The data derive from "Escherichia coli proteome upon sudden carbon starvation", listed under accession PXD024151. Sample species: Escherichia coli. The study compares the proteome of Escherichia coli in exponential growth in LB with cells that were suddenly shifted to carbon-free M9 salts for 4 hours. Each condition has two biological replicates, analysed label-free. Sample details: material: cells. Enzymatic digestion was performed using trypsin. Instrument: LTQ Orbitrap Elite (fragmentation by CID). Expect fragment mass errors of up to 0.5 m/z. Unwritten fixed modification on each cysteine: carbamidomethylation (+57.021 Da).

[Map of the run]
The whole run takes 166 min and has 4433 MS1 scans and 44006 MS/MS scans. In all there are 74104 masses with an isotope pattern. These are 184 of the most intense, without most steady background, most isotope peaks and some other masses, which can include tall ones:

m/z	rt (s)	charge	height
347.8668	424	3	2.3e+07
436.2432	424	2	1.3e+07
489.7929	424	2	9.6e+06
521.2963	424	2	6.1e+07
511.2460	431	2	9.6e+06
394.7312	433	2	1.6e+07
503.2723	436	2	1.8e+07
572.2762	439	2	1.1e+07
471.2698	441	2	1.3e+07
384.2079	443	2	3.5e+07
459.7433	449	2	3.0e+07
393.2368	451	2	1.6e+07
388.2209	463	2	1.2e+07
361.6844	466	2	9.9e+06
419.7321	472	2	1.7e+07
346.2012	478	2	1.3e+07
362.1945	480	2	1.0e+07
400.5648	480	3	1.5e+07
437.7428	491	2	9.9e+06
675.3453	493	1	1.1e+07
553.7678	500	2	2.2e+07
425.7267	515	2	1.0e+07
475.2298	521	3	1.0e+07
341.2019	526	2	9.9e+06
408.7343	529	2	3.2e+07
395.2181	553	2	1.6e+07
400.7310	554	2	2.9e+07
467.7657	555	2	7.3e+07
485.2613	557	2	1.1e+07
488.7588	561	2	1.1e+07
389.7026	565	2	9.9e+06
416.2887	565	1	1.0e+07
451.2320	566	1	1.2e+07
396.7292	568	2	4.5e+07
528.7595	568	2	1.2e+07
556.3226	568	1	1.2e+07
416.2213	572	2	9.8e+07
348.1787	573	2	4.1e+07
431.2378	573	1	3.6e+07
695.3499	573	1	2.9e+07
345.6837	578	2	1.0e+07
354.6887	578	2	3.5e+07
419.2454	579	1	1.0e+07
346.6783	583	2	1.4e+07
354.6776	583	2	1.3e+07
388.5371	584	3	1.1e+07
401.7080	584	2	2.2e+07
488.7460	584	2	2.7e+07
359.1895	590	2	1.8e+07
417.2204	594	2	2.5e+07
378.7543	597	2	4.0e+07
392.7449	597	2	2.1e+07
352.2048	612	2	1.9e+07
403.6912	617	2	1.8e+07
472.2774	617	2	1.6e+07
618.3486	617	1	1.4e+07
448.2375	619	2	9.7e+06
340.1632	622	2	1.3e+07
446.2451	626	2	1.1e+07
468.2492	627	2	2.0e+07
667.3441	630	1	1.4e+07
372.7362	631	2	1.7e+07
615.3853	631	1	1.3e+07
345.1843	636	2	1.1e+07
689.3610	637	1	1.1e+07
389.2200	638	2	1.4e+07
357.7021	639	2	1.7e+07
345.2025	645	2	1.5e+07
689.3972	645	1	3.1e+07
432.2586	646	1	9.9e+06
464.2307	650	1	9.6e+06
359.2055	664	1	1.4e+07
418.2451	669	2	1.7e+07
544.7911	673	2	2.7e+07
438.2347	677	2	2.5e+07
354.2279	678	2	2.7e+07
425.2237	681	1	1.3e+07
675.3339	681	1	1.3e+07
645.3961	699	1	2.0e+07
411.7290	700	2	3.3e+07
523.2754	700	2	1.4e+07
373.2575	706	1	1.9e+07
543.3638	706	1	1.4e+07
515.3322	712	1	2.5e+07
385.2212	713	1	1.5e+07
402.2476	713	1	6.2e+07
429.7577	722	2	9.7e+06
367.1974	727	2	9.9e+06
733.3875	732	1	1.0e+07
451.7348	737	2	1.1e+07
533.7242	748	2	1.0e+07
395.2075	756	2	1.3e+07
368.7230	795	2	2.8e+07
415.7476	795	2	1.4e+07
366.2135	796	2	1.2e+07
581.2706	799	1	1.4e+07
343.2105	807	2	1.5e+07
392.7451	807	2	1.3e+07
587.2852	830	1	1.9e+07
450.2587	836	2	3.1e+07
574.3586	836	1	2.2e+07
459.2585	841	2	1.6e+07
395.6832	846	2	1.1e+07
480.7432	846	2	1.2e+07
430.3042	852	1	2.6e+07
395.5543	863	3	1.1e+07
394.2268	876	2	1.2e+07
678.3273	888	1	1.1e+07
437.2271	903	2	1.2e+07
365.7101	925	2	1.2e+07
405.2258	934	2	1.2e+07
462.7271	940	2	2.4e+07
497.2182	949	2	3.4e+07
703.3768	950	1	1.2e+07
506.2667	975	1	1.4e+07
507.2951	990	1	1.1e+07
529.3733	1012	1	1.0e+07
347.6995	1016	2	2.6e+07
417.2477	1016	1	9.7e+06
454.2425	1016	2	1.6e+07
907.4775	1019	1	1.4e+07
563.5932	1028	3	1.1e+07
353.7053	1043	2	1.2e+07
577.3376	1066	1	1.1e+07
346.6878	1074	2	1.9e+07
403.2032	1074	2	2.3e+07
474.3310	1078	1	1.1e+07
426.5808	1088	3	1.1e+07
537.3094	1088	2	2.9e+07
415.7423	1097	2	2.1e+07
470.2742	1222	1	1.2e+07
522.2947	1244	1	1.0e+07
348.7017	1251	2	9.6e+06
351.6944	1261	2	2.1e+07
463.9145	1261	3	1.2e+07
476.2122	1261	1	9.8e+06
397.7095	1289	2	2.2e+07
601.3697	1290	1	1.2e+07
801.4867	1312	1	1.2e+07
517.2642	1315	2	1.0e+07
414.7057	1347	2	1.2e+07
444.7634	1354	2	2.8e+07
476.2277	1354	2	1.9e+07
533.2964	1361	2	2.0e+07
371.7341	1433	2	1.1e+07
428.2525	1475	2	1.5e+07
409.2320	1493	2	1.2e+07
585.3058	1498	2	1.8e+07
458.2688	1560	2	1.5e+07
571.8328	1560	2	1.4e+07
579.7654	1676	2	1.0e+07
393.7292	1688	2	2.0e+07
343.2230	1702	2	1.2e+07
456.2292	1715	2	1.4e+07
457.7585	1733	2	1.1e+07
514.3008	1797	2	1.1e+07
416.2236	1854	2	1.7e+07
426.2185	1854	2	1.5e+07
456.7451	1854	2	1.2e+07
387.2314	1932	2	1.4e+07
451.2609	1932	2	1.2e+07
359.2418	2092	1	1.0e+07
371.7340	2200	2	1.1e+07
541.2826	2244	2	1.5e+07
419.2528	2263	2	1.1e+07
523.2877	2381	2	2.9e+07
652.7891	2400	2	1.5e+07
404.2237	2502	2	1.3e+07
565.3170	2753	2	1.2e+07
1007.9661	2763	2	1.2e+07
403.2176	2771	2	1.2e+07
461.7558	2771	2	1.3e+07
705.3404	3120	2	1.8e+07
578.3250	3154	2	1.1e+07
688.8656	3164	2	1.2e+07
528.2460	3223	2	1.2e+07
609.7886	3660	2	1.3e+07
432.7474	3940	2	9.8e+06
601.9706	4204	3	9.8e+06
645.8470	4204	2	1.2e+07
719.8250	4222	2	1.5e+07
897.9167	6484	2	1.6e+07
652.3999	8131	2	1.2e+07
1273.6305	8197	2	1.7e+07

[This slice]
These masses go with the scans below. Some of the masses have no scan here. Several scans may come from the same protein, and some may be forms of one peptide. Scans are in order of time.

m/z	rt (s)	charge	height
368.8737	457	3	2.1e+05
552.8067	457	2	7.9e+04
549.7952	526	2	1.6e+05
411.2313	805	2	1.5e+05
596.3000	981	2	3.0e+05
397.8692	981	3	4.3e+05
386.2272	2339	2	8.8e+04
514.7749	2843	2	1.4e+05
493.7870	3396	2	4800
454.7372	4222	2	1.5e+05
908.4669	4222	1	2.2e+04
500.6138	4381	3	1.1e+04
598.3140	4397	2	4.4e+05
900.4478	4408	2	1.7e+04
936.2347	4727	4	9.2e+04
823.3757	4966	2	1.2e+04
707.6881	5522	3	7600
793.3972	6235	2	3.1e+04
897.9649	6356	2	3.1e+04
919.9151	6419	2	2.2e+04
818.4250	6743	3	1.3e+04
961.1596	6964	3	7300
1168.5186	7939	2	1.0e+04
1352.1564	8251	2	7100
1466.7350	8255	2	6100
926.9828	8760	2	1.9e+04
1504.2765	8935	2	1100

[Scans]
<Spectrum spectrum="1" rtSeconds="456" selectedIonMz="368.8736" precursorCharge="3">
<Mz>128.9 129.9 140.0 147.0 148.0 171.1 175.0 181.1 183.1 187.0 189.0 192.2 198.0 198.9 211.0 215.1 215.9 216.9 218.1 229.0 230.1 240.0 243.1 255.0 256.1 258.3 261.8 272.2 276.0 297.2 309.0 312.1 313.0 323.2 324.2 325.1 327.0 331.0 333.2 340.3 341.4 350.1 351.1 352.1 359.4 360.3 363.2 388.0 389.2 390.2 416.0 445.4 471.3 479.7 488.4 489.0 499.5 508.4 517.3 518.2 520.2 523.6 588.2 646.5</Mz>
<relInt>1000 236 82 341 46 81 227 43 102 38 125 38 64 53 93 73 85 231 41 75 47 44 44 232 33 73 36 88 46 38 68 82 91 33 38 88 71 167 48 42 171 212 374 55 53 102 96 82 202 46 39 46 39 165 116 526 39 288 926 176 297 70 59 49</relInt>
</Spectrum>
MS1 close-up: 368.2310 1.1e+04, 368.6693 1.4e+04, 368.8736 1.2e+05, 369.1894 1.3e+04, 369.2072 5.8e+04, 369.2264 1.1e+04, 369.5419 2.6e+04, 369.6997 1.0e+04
Putative IDs:
- AGSDRTKLEK, 99%
From: Chaperone protein Skp (skp, P0AEU9)
Explained peaks: 128.9 [b2] | 147.0 [y1] | 198.0 [b3-H2O] | 215.9 [b3] | 276.0 [y2] | 313.0 [b4-H2O] | 331.0 [b4] | 389.2 [y3] | 390.2 [y3 isotope] | 479.7 [b9^2+ or y8-H2O^2+] | 489.0 [y8^2+] | 517.3 [y4] | 518.2 [y4 isotope] | 588.2 [b6]

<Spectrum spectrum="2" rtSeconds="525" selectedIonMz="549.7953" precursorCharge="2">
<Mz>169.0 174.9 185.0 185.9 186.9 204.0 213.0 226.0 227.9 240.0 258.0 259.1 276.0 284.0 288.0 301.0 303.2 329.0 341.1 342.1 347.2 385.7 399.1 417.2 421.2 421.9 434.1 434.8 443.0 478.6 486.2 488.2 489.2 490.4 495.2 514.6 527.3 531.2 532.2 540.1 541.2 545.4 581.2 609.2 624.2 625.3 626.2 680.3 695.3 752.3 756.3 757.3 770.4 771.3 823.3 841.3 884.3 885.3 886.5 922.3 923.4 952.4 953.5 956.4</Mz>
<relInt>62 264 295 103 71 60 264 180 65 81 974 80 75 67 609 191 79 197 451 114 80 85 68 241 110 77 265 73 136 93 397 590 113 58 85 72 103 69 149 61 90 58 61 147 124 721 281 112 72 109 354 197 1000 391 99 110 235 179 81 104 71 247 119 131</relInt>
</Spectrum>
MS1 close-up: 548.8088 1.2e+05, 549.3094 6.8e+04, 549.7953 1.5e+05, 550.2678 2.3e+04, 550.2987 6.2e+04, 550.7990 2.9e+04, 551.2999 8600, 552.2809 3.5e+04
Putative IDs:
- AADAPKPTAEK, 99%
From: Cell division protein FtsN (ftsN, P29131)
Explained peaks: 240.0 [b3-H2O] | 258.0 [b3] | 276.0 [y2] | 301.0 [a4] | 329.0 [b4] | 347.2 [y3] | 385.7 [y7^2+] | 421.2 [y8^2+] | 752.3 [b8] | 770.4 [y7] | 771.3 [y7 isotope] | 823.3 [b9] | 841.3 [y8] | 952.4 [b10] | 953.5 [b10 isotope] | 956.4 [y9]

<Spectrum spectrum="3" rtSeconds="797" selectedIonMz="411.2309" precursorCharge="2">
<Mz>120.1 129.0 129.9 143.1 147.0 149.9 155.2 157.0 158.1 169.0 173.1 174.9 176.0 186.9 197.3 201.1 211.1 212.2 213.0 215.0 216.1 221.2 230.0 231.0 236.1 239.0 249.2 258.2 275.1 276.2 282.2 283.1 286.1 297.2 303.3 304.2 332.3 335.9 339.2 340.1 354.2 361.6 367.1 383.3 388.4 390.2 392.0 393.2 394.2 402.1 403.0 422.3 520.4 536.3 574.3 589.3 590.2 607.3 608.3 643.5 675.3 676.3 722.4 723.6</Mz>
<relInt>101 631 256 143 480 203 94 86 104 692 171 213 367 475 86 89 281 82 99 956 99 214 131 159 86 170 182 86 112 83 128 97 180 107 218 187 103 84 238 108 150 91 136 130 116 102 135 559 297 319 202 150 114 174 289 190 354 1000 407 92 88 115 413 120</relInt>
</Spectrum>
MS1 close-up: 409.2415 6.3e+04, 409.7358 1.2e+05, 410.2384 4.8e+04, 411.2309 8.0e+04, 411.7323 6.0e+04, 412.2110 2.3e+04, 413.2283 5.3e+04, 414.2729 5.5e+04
Putative IDs:
- VDANFKK, 99%
From: Iron uptake system component EfeO (efeO, P0AB24)
Explained peaks: 120.1 [immonium F] | 129.0 [y1-H2O] | 147.0 [y1] | 186.9 [a2] | 215.0 [b2] | 258.2 [a3 or y2-NH3] | 275.1 [y2] | 286.1 [b3] | 402.1 [precursor-H2O^2+] | 422.3 [y3] | 536.3 [y4] | 607.3 [y5] | 608.3 [y5 isotope] | 675.3 [b6] | 722.4 [y6]

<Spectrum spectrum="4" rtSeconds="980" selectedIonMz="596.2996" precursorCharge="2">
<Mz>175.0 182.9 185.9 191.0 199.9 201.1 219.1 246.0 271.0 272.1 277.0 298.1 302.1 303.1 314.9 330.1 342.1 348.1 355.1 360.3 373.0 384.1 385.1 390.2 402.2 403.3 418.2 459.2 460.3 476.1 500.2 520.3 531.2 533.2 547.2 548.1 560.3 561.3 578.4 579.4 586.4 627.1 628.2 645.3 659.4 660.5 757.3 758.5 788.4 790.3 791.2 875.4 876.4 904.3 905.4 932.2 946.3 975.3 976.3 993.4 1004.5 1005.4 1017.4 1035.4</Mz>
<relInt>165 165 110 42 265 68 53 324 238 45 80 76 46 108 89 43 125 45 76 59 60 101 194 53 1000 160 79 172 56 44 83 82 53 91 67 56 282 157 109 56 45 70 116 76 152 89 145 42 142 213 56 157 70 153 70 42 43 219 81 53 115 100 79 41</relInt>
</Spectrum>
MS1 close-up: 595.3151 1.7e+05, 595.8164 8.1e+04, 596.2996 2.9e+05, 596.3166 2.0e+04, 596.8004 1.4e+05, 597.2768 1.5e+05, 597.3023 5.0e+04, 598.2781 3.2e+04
Putative IDs:
- AQAFEQDRAR, 99%
From: Chaperone protein Skp (skp, P0AEU9)
Explained peaks: 175.0 [y1] | 182.9 [b2-NH3] | 199.9 [b2] | 246.0 [y2] | 271.0 [b3] | 384.1 [y3-H2O] | 385.1 [y3-NH3] | 390.2 [a4] | 402.2 [y3] | 403.3 [y3 isotope] | 418.2 [b4] | 500.2 [y4-NH3 or b9-H2O^2+] | 547.2 [b5] | 627.1 [y5-H2O] | 628.2 [y5-NH3] | 645.3 [y5] | 757.3 [y6-NH3] | 758.5 [y6-NH3 isotope] | 790.3 [b7] | 791.2 [b7 isotope] | 904.3 [y7-NH3] | 905.4 [y7-NH3 isotope] | 946.3 [b8] | 975.3 [y8-NH3] | 976.3 [y8-NH3 isotope] | 1017.4 [b9]

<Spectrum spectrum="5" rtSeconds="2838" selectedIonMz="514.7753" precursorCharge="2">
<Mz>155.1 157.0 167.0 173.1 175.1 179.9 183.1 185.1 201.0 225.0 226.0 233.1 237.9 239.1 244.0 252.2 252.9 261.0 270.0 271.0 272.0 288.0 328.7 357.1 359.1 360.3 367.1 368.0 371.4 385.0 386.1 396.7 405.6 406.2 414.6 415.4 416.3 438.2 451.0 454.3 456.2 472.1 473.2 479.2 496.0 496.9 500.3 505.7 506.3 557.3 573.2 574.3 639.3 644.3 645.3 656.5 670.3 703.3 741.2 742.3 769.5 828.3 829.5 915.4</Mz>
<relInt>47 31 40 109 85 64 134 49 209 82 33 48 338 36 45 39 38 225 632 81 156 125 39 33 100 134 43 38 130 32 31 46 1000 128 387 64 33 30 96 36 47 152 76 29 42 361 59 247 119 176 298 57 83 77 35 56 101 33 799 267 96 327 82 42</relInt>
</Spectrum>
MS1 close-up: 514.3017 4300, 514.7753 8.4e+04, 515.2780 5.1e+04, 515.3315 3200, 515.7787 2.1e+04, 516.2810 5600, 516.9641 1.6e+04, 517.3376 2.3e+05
Putative IDs:
- [-17.0265]-QQESTLAIR, 95%
From: Modulator protein MzrA (mzrA, P42615)
Explained peaks: 157.0 [y1-H2O] | 175.1 [y1] | 270.0 [y2-H2O] | 288.0 [y2] | 359.1 [y3] | 456.2 [b4] | 472.1 [y4] | 505.7 [precursor-H2O^2+] | 557.3 [b5] | 573.2 [y5] | 574.3 [y5 isotope] | 670.3 [b6] | 741.2 [b7] | 742.3 [b7 isotope]

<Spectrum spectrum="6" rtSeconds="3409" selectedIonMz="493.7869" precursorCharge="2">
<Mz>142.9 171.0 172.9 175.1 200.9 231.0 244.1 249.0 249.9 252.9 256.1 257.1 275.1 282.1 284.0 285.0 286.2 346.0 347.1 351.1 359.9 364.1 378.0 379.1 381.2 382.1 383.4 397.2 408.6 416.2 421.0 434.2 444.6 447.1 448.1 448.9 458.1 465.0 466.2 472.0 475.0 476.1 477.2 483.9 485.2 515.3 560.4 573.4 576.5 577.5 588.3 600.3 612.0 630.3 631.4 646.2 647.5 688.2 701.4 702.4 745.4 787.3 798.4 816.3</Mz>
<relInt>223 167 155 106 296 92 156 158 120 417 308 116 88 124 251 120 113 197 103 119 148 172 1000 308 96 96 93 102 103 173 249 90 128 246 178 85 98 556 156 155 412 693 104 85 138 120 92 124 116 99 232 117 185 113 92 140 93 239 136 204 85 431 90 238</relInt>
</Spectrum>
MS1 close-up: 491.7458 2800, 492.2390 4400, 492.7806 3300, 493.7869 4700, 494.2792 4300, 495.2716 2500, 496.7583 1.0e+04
Putative IDs: no confident match

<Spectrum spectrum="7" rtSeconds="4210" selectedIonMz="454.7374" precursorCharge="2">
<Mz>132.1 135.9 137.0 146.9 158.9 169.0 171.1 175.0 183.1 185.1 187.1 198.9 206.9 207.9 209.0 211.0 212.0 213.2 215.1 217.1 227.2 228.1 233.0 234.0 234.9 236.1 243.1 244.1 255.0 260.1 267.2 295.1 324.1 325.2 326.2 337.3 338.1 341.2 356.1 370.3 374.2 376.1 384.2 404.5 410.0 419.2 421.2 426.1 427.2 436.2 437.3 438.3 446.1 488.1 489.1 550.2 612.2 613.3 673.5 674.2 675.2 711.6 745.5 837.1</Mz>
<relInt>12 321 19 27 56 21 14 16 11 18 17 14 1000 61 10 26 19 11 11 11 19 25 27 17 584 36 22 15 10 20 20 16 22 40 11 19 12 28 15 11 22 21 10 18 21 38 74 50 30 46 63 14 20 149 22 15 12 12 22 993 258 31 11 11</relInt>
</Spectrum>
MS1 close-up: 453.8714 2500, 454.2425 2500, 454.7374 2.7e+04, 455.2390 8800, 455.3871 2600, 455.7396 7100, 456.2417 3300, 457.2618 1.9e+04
Putative IDs:
- AYWNNLK, 99%
From: Glucans biosynthesis protein G (mdoG, P33136)
Explained peaks: 135.9 [immonium Y] | 146.9 [y1] | 158.9 [immonium W] | 206.9 [a2] | 234.9 [b2] | 243.1 [y2-NH3] | 260.1 [y2] | 374.2 [y3] | 419.2 [y6^2+] | 421.2 [b3] | 488.1 [y4] | 489.1 [y4 isotope] | 674.2 [y5] | 675.2 [y5 isotope]

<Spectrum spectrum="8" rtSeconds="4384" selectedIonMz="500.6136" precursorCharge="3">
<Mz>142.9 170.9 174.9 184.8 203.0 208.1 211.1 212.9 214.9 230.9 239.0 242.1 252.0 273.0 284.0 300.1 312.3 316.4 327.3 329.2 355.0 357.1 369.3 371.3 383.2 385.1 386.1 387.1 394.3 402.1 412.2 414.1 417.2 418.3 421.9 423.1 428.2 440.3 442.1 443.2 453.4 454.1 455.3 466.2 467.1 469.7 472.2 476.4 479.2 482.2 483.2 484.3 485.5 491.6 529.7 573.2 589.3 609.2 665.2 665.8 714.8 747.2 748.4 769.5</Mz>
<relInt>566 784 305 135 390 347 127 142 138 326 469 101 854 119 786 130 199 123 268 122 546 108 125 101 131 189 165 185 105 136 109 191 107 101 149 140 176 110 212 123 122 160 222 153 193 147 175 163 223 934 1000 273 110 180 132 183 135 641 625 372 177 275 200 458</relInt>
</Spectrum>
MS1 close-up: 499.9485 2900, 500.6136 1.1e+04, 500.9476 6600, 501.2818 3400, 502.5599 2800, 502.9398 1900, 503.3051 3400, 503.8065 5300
Putative IDs:
- GILASIEQQNKGNK, 90%
From: tRNA (cytidine/uridine-2'-O-)-methyltransferase TrmJ (trmJ, P0AE01)
Explained peaks: 142.9 [a2] | 170.9 [b2] | 284.0 [b3] | 355.0 [b4] | 442.1 [b5] | 529.7 [y9^2+] | 573.2 [y10^2+] | 609.2 [y11^2+] | 665.2 [y12^2+]

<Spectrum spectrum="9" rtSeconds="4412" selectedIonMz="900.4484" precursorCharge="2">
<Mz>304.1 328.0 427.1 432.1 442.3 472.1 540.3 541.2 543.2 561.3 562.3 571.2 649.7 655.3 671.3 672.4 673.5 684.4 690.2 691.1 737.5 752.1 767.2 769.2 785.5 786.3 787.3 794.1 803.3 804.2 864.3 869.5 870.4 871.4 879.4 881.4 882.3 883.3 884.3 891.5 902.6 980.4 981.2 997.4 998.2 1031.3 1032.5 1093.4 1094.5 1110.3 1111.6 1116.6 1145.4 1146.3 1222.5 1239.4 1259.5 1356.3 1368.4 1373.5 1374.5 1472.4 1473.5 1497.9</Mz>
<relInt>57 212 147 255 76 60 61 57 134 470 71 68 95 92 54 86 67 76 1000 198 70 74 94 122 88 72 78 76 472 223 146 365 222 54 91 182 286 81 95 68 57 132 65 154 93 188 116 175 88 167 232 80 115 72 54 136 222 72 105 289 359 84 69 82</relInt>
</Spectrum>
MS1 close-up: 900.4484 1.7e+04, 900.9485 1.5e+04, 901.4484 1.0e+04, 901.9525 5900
Putative IDs:
- DVIVNNNEVIEEQER, 99%
From: Phosphoethanolamine transferase OpgE (opgE, P75785)
Explained peaks: 304.1 [y2] | 328.0 [b3] | 427.1 [b4] | 432.1 [y3] | 541.2 [b5] | 543.2 [y4-H2O] | 561.3 [y4] | 562.3 [y4 isotope] | 655.3 [b6] | 690.2 [y5] | 691.1 [y5 isotope] | 752.1 [b7-NH3] | 769.2 [b7] | 803.3 [y6] | 804.2 [y6 isotope] | 881.4 [b8-NH3] | 884.3 [y7-H2O] | 891.5 [precursor-H2O^2+] | 980.4 [b9-NH3] | 981.2 [b9-NH3 isotope] | 997.4 [b9] | 998.2 [b9 isotope] | 1031.3 [y8] | 1032.5 [y8 isotope] | 1093.4 [b10-NH3] | 1094.5 [b10-NH3 isotope] | 1110.3 [b10] | 1145.4 [y9] | 1146.3 [y9 isotope] | 1222.5 [b11-NH3] | 1239.4 [b11] | 1259.5 [y10] | 1373.5 [y11]

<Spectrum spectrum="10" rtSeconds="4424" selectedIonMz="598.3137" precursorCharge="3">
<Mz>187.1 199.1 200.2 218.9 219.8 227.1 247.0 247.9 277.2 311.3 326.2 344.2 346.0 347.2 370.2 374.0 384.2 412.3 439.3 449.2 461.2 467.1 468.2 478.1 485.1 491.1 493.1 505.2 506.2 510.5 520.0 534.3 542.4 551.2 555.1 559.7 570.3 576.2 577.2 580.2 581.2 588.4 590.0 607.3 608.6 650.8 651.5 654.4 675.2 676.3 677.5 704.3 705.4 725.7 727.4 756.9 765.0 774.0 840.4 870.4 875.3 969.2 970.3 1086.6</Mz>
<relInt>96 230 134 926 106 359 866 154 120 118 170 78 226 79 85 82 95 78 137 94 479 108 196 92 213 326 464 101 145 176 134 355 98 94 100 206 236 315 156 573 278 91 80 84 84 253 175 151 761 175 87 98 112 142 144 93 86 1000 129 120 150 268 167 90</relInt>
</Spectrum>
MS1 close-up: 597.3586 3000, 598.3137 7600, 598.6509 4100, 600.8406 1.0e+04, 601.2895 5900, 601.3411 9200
Putative IDs:
- FVVM[+15.9949]PGRDTVVDVQSK, 90%
From: Glucans biosynthesis protein G (mdoG, P33136)
Explained peaks: 218.9 [a2] | 247.0 [b2] | 344.2 [y3-H2O] | 346.0 [b3] | 461.2 [y4] | 493.1 [b4] | 559.7 [b10^2+] | 576.2 [y5] | 577.2 [y5 isotope] | 590.0 [b5] | 650.8 [y12^2+] | 675.2 [y6] | 676.3 [y6 isotope] | 774.0 [y14^2+] | 875.3 [y8]

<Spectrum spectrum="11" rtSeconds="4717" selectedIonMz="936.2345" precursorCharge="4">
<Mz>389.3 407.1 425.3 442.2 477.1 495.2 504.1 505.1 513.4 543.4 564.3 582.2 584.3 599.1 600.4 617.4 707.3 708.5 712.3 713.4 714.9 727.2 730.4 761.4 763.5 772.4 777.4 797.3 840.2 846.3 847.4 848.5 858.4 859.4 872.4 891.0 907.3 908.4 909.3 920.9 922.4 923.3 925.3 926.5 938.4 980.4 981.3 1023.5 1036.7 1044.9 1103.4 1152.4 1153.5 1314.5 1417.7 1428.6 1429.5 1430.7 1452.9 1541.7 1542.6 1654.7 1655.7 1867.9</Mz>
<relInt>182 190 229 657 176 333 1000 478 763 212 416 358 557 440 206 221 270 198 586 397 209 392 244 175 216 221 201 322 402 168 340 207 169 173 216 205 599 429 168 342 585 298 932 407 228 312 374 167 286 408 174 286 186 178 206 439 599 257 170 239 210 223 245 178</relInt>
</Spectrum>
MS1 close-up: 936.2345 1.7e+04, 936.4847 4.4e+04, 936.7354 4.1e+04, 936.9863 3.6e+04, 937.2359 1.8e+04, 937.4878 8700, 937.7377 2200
Putative IDs:
- [-17.0265]-QSKPASSQQPYQDLLQTPAHTTAQSKPQQAAPVAR, 99%
From: Cell division protein FtsN (ftsN, P29131)
Explained peaks: 407.1 [b4-NH3] | 442.2 [y4] | 477.1 [b5-H2O] | 495.2 [b5] | 513.4 [y5] | 582.2 [b6] | 584.3 [y6] | 712.3 [y7] | 714.9 [b13^2+] | 730.4 [b20^3+] | 772.4 [y22^3+] | 777.4 [y15^2+] | 797.3 [b8] | 840.2 [y8] | 872.4 [y17-H2O^2+] | 907.3 [b9-H2O or y25^3+] | 925.3 [b9] | 926.5 [b9 isotope] | 980.4 [y19^2+] | 1044.9 [y20^2+] | 1152.4 [y11] | 1153.5 [y11 isotope] | 1428.6 [b13] | 1541.7 [b14] | 1542.6 [b14 isotope] | 1654.7 [b15] | 1655.7 [b15 isotope]

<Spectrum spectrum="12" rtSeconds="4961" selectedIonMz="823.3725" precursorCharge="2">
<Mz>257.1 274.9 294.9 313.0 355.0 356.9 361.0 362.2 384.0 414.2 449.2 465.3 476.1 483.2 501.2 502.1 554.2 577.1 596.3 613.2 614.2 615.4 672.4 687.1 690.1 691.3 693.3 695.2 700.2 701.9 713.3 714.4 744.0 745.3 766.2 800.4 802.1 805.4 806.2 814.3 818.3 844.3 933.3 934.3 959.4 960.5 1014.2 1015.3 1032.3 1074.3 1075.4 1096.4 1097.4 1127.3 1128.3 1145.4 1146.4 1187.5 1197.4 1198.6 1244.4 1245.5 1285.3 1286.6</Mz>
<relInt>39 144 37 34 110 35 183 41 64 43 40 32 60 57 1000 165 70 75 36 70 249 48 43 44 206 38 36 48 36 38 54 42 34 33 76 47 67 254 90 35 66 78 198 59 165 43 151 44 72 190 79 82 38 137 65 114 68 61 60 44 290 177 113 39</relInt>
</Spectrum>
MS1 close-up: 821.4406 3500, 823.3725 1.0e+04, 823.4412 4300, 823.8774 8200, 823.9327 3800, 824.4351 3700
Putative IDs:
- DGFETYDKLTDADR, 99%
From: Iron uptake system component EfeO (efeO, P0AB24)
Explained peaks: 361.0 [y3] | 362.2 [y3 isotope] | 476.1 [y4] | 577.1 [y5] | 690.1 [y6] | 695.2 [b6-H2O] | 713.3 [b6] | 814.3 [precursor-H2O^2+] | 818.3 [y7] | 933.3 [y8] | 934.3 [y8 isotope] | 1096.4 [y9] | 1097.4 [y9 isotope] | 1197.4 [y10] | 1198.6 [y10 isotope] | 1285.3 [b11]

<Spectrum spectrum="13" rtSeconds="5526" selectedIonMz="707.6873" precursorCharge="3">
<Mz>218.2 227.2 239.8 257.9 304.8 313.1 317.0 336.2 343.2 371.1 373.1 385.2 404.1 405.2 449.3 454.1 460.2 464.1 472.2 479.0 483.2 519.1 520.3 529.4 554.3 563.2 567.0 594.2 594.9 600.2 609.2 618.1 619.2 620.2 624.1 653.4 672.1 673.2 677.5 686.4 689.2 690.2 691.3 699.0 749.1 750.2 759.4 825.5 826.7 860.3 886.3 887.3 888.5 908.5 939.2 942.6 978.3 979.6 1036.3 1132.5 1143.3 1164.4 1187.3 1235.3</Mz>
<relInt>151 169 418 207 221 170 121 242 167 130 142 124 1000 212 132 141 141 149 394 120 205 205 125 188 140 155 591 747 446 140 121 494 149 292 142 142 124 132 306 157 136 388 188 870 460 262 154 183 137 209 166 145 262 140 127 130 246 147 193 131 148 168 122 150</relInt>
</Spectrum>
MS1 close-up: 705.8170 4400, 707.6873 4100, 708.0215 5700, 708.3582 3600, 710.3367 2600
Putative IDs:
- [+42.0106]-SQLTHINAAGEAHMVDVSAK, 99%
From: Cyclic pyranopterin monophosphate synthase (moaC, P0A740)
Explained peaks: 239.8 [b2-H2O] | 257.9 [b2] | 371.1 [b3] | 404.1 [y4] | 405.2 [y4 isotope] | 454.1 [b8^2+ or b4-H2O] | 472.2 [b4] | 479.0 [y9^2+] | 519.1 [y5] | 563.2 [y11-H2O^2+] | 609.2 [b5 or b12-H2O^2+] | 618.1 [y6] | 619.2 [y6 isotope] | 749.1 [y7] | 750.2 [y7 isotope] | 825.5 [y16^2+] | 886.3 [y8] | 978.3 [b9] | 1143.3 [y11] | 1164.4 [b11]

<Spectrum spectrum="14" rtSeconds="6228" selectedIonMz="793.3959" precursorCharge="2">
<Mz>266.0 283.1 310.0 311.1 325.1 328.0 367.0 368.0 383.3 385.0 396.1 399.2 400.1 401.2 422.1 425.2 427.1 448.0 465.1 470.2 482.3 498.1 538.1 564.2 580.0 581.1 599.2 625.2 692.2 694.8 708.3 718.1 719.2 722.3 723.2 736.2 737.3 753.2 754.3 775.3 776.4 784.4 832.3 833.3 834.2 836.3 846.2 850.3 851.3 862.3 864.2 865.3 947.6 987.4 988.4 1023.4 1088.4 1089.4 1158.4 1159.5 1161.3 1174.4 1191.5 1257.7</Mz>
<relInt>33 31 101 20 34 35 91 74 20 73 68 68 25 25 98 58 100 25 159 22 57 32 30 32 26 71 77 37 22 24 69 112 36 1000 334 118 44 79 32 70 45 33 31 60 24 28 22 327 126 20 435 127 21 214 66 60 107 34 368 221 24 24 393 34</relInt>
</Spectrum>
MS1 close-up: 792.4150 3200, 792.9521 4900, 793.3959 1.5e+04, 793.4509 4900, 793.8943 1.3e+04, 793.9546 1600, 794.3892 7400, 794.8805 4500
Putative IDs:
- [-17.0265]-QSWLTHQPSLYSR, 99%
From: Putative acid--amine ligase YgiC (ygiC, P0ADT7)
Explained peaks: 367.0 [b3-H2O] | 385.0 [b3] | 425.2 [y3] | 470.2 [a4] | 498.1 [b4] | 538.1 [y4] | 581.1 [b5-H2O] | 599.2 [b5] | 625.2 [y5] | 708.3 [a6] | 718.1 [b6-H2O] | 722.3 [y6] | 723.2 [y6 isotope] | 736.2 [b6] | 737.3 [b6 isotope] | 784.4 [precursor-H2O^2+] | 832.3 [y7-H2O] | 833.3 [y7-NH3] | 834.2 [y7-NH3 isotope] | 836.3 [a7] | 846.2 [b7-H2O] | 850.3 [y7] | 851.3 [y7 isotope] | 864.2 [b7] | 865.3 [b7 isotope] | 987.4 [y8] | 988.4 [y8 isotope] | 1088.4 [y9] | 1089.4 [y9 isotope] | 1161.3 [b10]

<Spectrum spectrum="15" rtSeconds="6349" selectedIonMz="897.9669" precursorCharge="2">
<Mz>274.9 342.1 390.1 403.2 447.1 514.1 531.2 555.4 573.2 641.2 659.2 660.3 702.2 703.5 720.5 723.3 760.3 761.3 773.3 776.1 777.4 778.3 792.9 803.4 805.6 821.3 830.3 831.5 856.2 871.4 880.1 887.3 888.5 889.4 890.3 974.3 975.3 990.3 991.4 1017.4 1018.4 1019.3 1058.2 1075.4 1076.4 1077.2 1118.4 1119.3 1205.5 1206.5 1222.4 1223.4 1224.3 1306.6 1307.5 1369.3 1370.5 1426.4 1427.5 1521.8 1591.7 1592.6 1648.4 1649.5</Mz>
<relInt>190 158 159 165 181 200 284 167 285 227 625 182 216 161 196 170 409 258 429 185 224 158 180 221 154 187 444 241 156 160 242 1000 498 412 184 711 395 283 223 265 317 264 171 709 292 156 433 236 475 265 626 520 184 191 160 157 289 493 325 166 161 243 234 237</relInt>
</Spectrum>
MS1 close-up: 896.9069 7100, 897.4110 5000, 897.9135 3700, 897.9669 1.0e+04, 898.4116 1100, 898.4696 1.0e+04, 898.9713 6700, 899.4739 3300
Putative IDs:
- LVGVGFFTSGGNGAQQAGK, 99%
From: Autoinducer 2-binding protein LsrB (lsrB, Q8XAY9)
Explained peaks: 274.9 [y3] | 403.2 [y4] | 514.1 [y5-NH3] | 531.2 [y5] | 555.4 [b6-H2O] | 573.2 [b6] | 641.2 [y7-H2O] | 659.2 [y7] | 660.3 [y7 isotope] | 702.2 [b7-H2O] | 773.3 [y8] | 803.4 [b8-H2O] | 821.3 [b8] | 830.3 [y9] | 831.5 [y9 isotope] | 887.3 [y10] | 974.3 [y11] | 975.3 [y11 isotope] | 1075.4 [y12] | 1076.4 [y12 isotope] | 1118.4 [b12-H2O] | 1119.3 [b12-H2O isotope] | 1205.5 [y13-NH3] | 1206.5 [y13-NH3 isotope] | 1222.4 [y13] | 1223.4 [y13 isotope] | 1426.4 [y15] | 1427.5 [y15 isotope] | 1591.7 [b17]

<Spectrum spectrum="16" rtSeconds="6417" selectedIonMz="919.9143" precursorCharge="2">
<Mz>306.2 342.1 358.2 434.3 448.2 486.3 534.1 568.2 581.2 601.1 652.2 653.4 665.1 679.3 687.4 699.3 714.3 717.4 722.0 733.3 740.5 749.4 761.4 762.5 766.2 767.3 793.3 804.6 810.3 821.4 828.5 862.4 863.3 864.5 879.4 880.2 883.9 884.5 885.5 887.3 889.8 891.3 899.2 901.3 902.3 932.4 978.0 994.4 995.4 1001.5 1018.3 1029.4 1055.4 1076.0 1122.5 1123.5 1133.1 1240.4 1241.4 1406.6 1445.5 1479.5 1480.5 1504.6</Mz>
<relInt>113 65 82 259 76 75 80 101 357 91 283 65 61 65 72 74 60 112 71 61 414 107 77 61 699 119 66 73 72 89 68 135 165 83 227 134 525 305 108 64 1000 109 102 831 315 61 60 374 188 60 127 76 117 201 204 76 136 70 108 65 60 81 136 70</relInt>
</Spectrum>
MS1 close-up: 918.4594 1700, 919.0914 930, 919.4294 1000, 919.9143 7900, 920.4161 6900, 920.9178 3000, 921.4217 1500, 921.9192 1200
Putative IDs:
- ETEPEMQDINAFQMR, 99%
From: Uncharacterized protein YicN (yicN, P0ADL5)
Explained peaks: 306.2 [y2] | 342.1 [b3-H2O] | 434.3 [y3] | 568.2 [b5-H2O] | 581.2 [y4] | 652.2 [y5] | 653.4 [y5 isotope] | 699.3 [b6-H2O] | 740.5 [y12^2+] | 766.2 [y6] | 767.3 [y6 isotope] | 862.4 [y7-NH3] | 879.4 [y7] | 880.2 [y7 isotope] | 994.4 [y8] | 995.4 [y8 isotope] | 1055.4 [b9-H2O] | 1122.5 [y9] | 1123.5 [y9 isotope] | 1240.4 [b11-H2O] | 1241.4 [b11-NH3] | 1479.5 [y12]

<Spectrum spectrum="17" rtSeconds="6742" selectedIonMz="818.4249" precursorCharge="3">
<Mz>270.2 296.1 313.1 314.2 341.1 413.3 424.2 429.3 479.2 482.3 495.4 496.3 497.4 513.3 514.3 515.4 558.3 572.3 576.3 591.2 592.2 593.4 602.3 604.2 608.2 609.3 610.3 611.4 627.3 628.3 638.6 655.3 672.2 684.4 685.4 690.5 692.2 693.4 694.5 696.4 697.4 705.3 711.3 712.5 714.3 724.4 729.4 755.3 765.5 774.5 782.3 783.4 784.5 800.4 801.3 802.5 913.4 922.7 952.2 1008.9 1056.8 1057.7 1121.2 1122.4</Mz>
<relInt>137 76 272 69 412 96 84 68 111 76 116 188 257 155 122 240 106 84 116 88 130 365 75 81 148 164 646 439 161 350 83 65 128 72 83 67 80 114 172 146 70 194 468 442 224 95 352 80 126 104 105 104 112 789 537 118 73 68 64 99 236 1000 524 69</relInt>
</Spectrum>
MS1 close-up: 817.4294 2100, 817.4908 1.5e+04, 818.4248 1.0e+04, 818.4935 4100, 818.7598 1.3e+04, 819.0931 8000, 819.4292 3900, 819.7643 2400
Putative IDs: not identified

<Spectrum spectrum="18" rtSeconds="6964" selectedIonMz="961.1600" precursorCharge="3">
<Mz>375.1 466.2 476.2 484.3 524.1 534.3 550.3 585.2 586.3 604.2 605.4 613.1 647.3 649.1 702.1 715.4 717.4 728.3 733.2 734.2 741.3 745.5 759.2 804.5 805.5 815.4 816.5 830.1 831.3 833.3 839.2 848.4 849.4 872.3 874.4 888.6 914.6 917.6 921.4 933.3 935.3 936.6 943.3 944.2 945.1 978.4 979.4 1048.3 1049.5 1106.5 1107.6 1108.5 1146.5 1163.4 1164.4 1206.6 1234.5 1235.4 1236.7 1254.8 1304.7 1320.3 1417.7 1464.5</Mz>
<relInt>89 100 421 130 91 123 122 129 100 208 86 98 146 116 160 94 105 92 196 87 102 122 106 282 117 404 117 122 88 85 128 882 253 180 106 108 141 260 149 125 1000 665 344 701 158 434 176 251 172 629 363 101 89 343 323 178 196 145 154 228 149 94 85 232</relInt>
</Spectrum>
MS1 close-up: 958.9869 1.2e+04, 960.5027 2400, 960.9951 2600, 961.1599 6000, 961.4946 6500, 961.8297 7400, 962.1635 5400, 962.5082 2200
Putative IDs:
- AM[+15.9949]LKELIYQPTLTEADLSDEQTVTR, 99%
From: DNA gyrase subunit B (gyrB, P0AES7)
Explained peaks: 375.1 [y3] | 476.2 [y4] | 604.2 [y5] | 605.4 [y5 isotope] | 733.2 [y6] | 734.2 [y6 isotope] | 815.4 [b7] | 816.5 [b7 isotope] | 848.4 [y7] | 849.4 [y7 isotope] | 888.6 [y16^2+ or y23^3+] | 917.6 [b16^2+] | 935.3 [y8] | 943.3 [y17-H2O^2+] | 978.4 [b8] | 979.4 [b8 isotope] | 1048.3 [y9] | 1106.5 [b9] | 1107.6 [b9 isotope] | 1163.4 [y10] | 1234.5 [y11] | 1235.4 [y11 isotope] | 1304.7 [b11] | 1417.7 [b12] | 1464.5 [y13]

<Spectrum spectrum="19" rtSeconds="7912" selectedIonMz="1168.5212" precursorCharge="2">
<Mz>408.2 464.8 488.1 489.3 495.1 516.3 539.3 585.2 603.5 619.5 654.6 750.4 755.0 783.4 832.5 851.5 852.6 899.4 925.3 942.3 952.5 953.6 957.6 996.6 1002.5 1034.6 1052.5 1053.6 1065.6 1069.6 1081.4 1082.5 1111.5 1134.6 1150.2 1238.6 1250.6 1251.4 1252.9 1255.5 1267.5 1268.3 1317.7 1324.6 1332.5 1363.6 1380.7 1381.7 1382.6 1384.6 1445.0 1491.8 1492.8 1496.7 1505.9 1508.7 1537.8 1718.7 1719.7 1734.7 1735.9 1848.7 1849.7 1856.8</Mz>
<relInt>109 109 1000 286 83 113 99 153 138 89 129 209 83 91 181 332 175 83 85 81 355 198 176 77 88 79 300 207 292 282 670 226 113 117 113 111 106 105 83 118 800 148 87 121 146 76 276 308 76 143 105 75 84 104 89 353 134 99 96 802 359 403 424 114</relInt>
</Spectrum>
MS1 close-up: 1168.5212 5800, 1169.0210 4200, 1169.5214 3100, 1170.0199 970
Putative IDs:
- GLGEMNPEQLWETTM[+15.9949]DPESR, 99%
From: DNA gyrase subunit B (gyrB, P0AES7)
Explained peaks: 488.1 [b5 or y4] | 585.2 [b6-NH3 or y5-H2O] | 603.5 [y5] | 750.4 [y6] | 755.0 [y12^2+] | 851.5 [y7] | 852.6 [y7 isotope] | 952.5 [y8] | 953.6 [y8 isotope] | 1052.5 [b10-NH3] | 1053.6 [b10-NH3 isotope] | 1069.6 [b10] | 1081.4 [y9] | 1082.5 [y9 isotope] | 1238.6 [b11-NH3] | 1255.5 [b11] | 1267.5 [y10] | 1363.6 [y11-NH3] | 1380.7 [y11] | 1384.6 [b12] | 1491.8 [y12-NH3] | 1492.8 [y12-NH3 isotope] | 1508.7 [y12] | 1734.7 [y14] | 1735.9 [y14 isotope] | 1848.7 [y15 or b16]

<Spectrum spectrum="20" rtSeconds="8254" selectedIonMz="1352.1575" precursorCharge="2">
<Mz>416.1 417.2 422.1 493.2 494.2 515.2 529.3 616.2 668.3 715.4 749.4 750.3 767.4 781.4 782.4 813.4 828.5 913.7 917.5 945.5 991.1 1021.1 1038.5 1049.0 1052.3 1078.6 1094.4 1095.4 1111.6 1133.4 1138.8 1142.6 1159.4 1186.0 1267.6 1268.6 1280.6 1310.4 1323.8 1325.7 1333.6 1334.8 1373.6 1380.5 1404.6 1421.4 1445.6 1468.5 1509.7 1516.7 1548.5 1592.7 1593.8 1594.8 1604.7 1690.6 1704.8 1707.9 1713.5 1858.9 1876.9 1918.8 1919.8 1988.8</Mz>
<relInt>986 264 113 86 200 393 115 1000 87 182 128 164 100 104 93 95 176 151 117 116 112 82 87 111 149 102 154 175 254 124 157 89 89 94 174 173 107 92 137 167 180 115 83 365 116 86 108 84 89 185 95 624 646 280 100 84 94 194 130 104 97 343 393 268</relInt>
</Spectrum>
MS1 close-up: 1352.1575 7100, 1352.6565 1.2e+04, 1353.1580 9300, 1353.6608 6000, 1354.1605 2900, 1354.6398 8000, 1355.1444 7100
Putative IDs:
- AYSYVNSPDNPDLEFYLVTVPDGK, 90%
From: Flavodoxin/ferredoxin--NADP reductase (fpr, P28861)
Explained peaks: 416.1 [y4] | 417.2 [y4 isotope] | 515.2 [y5] | 616.2 [y6] | 715.4 [y7] | 767.4 [b7-H2O] | 828.5 [y8] | 1094.4 [b10-NH3] | 1111.6 [b10] | 1138.8 [y10] | 1267.6 [y11] | 1268.6 [y11 isotope] | 1380.5 [y12] | 1548.5 [b14-NH3] | 1592.7 [y14] | 1593.8 [y14 isotope] | 1918.8 [y17] | 1919.8 [y17 isotope] | 1988.8 [b17]

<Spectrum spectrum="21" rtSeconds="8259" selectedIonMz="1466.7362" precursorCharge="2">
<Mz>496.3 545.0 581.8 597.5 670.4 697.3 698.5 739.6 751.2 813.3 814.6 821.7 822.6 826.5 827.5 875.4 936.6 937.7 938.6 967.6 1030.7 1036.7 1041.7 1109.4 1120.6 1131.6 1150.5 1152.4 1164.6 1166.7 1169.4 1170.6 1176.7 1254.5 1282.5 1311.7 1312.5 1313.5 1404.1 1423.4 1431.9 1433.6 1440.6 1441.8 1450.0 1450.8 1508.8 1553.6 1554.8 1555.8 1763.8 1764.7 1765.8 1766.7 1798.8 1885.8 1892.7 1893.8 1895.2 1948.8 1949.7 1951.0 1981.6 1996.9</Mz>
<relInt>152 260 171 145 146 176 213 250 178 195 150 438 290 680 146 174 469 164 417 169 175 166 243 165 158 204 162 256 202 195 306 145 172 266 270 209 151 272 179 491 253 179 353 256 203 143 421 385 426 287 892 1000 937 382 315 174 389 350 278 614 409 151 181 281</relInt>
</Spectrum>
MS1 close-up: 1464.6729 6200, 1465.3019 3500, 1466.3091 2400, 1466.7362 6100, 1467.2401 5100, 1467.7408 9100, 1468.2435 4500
Putative IDs:
- LVEEGAQVSAGQPILEM[+15.9949]DLDYLNANAR, 90%
From: PTS system N-acetylglucosamine-specific EIICBA component (nagE, P09323)
Explained peaks: 545.0 [y5] | 826.5 [b8] | 827.5 [b8 isotope] | 936.6 [y8] | 937.7 [y8 isotope] | 1152.4 [b12-NH3] | 1164.6 [y10] | 1169.4 [b12] | 1311.7 [y11] | 1440.6 [y12] | 1441.8 [y12 isotope] | 1553.6 [y13] | 1554.8 [y13 isotope] | 1763.8 [y15] | 1764.7 [y15 isotope] | 1948.8 [y17] | 1949.7 [y17 isotope] | 1996.9 [b19]

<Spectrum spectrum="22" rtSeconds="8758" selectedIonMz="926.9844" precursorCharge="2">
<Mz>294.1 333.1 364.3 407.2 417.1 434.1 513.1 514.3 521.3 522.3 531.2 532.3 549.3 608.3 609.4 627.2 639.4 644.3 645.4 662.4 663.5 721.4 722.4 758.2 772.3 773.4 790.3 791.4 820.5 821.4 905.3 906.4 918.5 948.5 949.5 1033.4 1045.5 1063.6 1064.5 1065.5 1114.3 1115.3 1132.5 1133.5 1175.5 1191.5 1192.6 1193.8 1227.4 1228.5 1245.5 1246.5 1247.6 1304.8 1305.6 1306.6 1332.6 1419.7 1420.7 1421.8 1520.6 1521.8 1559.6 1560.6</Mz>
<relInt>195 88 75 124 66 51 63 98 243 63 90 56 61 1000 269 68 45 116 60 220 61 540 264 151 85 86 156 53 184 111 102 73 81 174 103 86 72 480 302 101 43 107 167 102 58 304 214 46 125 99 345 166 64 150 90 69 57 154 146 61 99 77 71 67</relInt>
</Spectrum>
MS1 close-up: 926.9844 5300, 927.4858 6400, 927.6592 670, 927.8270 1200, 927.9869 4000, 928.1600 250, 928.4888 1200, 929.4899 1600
Putative IDs:
- GQFTDLQDQVISNLFK, 99%
From: Putative acid--amine ligase YgiC (ygiC, P0ADT7)
Explained peaks: 294.1 [y2] | 333.1 [b3] | 407.2 [y3] | 417.1 [b4-NH3] | 434.1 [b4] | 521.3 [y4] | 522.3 [y4 isotope] | 531.2 [b5-H2O] | 549.3 [b5] | 608.3 [y5] | 609.4 [y5 isotope] | 644.3 [b6-H2O] | 645.4 [b6-H2O isotope] | 662.4 [b6] | 663.5 [b6 isotope] | 721.4 [y6] | 722.4 [y6 isotope] | 772.3 [b7-H2O] | 773.4 [b7-NH3] | 790.3 [b7] | 791.4 [b7 isotope] | 820.5 [y7] | 821.4 [y7 isotope] | 905.3 [b8] | 906.4 [b8 isotope] | 948.5 [y8] | 949.5 [y8 isotope] | 1033.4 [b9] | 1045.5 [y9-H2O] | 1063.6 [y9] | 1064.5 [y9 isotope] | 1132.5 [b10] | 1133.5 [b10 isotope] | 1191.5 [y10] | 1192.6 [y10 isotope] | 1245.5 [b11] | 1246.5 [b11 isotope] | 1304.8 [y11] | 1305.6 [y11 isotope] | 1332.6 [b12] | 1419.7 [y12] | 1420.7 [y12 isotope] | 1520.6 [y13] | 1521.8 [y13 isotope]

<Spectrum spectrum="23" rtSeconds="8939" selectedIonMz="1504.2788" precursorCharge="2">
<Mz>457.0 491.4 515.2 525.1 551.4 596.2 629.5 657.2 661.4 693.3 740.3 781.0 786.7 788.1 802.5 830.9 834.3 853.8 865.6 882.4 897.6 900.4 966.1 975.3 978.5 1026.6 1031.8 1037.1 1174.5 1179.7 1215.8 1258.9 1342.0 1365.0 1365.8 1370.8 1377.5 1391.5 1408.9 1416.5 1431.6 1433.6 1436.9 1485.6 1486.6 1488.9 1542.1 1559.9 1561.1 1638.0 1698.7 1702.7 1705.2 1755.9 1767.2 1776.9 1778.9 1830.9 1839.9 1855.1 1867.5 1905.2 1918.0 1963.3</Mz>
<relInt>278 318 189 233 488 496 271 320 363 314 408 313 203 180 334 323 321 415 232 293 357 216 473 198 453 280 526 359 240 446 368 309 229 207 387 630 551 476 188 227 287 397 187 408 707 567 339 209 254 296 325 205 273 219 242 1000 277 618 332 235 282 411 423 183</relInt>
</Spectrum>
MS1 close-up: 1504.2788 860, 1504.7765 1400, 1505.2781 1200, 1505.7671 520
Putative IDs:
- [-17.0265]-QLAPWSPQPDKAEQAAQSLLDQYAQLK, 90%
From: Vitamin B12-binding protein (btuF, Q8X8Z0)
Explained peaks: 551.4 [a5] | 853.8 [y15^2+] | 865.6 [y7] | 978.5 [y8] | 1377.5 [y12] | 1431.6 [b13] | 1559.9 [b14 or y14-NH3] | 1776.9 [y16] | 1905.2 [y17]

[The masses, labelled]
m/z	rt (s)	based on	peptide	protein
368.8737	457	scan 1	AGSDRTKLEK	skp
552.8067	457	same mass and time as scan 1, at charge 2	AGSDRTKLEK	skp
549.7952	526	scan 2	AADAPKPTAEK	ftsN
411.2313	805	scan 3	VDANFKK	efeO
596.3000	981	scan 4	AQAFEQDRAR	skp
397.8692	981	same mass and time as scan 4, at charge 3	AQAFEQDRAR	skp
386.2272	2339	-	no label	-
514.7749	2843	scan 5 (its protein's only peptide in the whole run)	[-17.0265]-QQESTLAIR	mzrA (rests on one peptide)
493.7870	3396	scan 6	no label	-
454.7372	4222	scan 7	AYWNNLK	mdoG
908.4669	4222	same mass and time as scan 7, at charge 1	AYWNNLK	mdoG
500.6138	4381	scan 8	GILASIEQQNKGNK	trmJ
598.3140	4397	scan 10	FVVM[+15.9949]PGRDTVVDVQSK	mdoG
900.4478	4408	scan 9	DVIVNNNEVIEEQER	opgE
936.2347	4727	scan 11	[-17.0265]-QSKPASSQQPYQDLLQTPAHTTAQSKPQQAAPVAR	ftsN
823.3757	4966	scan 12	DGFETYDKLTDADR	efeO
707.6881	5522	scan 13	[+42.0106]-SQLTHINAAGEAHMVDVSAK	moaC
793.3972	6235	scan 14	[-17.0265]-QSWLTHQPSLYSR	ygiC
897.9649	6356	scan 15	LVGVGFFTSGGNGAQQAGK	lsrB
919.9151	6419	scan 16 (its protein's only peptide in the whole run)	ETEPEMQDINAFQMR	yicN (rests on one peptide)
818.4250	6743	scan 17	no label	-
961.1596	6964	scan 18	AM[+15.9949]LKELIYQPTLTEADLSDEQTVTR	gyrB
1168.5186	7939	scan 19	GLGEMNPEQLWETTM[+15.9949]DPESR	gyrB
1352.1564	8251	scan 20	AYSYVNSPDNPDLEFYLVTVPDGK	fpr
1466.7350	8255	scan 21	LVEEGAQVSAGQPILEM[+15.9949]DLDYLNANAR	nagE
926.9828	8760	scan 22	GQFTDLQDQVISNLFK	ygiC
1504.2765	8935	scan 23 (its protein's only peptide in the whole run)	[-17.0265]-QLAPWSPQPDKAEQAAQSLLDQYAQLK	btuF (rests on one peptide)

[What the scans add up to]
- Scans 1 and 4: 2 peptides of Chaperone protein Skp (skp, P0AEU9). These scans cover residues 76-85 and 98-107 of its 161 residues.
- Scans 2 and 11: 2 peptides of Cell division protein FtsN (ftsN, P29131). These scans cover residues 197-242 of its 319 residues.
- Scans 3 and 12: 2 peptides of Iron uptake system component EfeO (efeO, P0AB24). These scans cover residues 320-326 and 338-351 of its 375 residues.
- Scans 7 and 10: 2 peptides of Glucans biosynthesis protein G (mdoG, P33136). These scans cover residues 69-75 and 220-235 of its 511 residues.
- Scans 14 and 22: 2 peptides of Putative acid--amine ligase YgiC (ygiC, P0ADT7). These scans cover residues 88-100 and 217-232 of its 386 residues.
- Scans 18 and 19: 2 peptides of DNA gyrase subunit B (gyrB, P0AES7). These scans cover residues 604-628 and 741-760 of its 804 residues.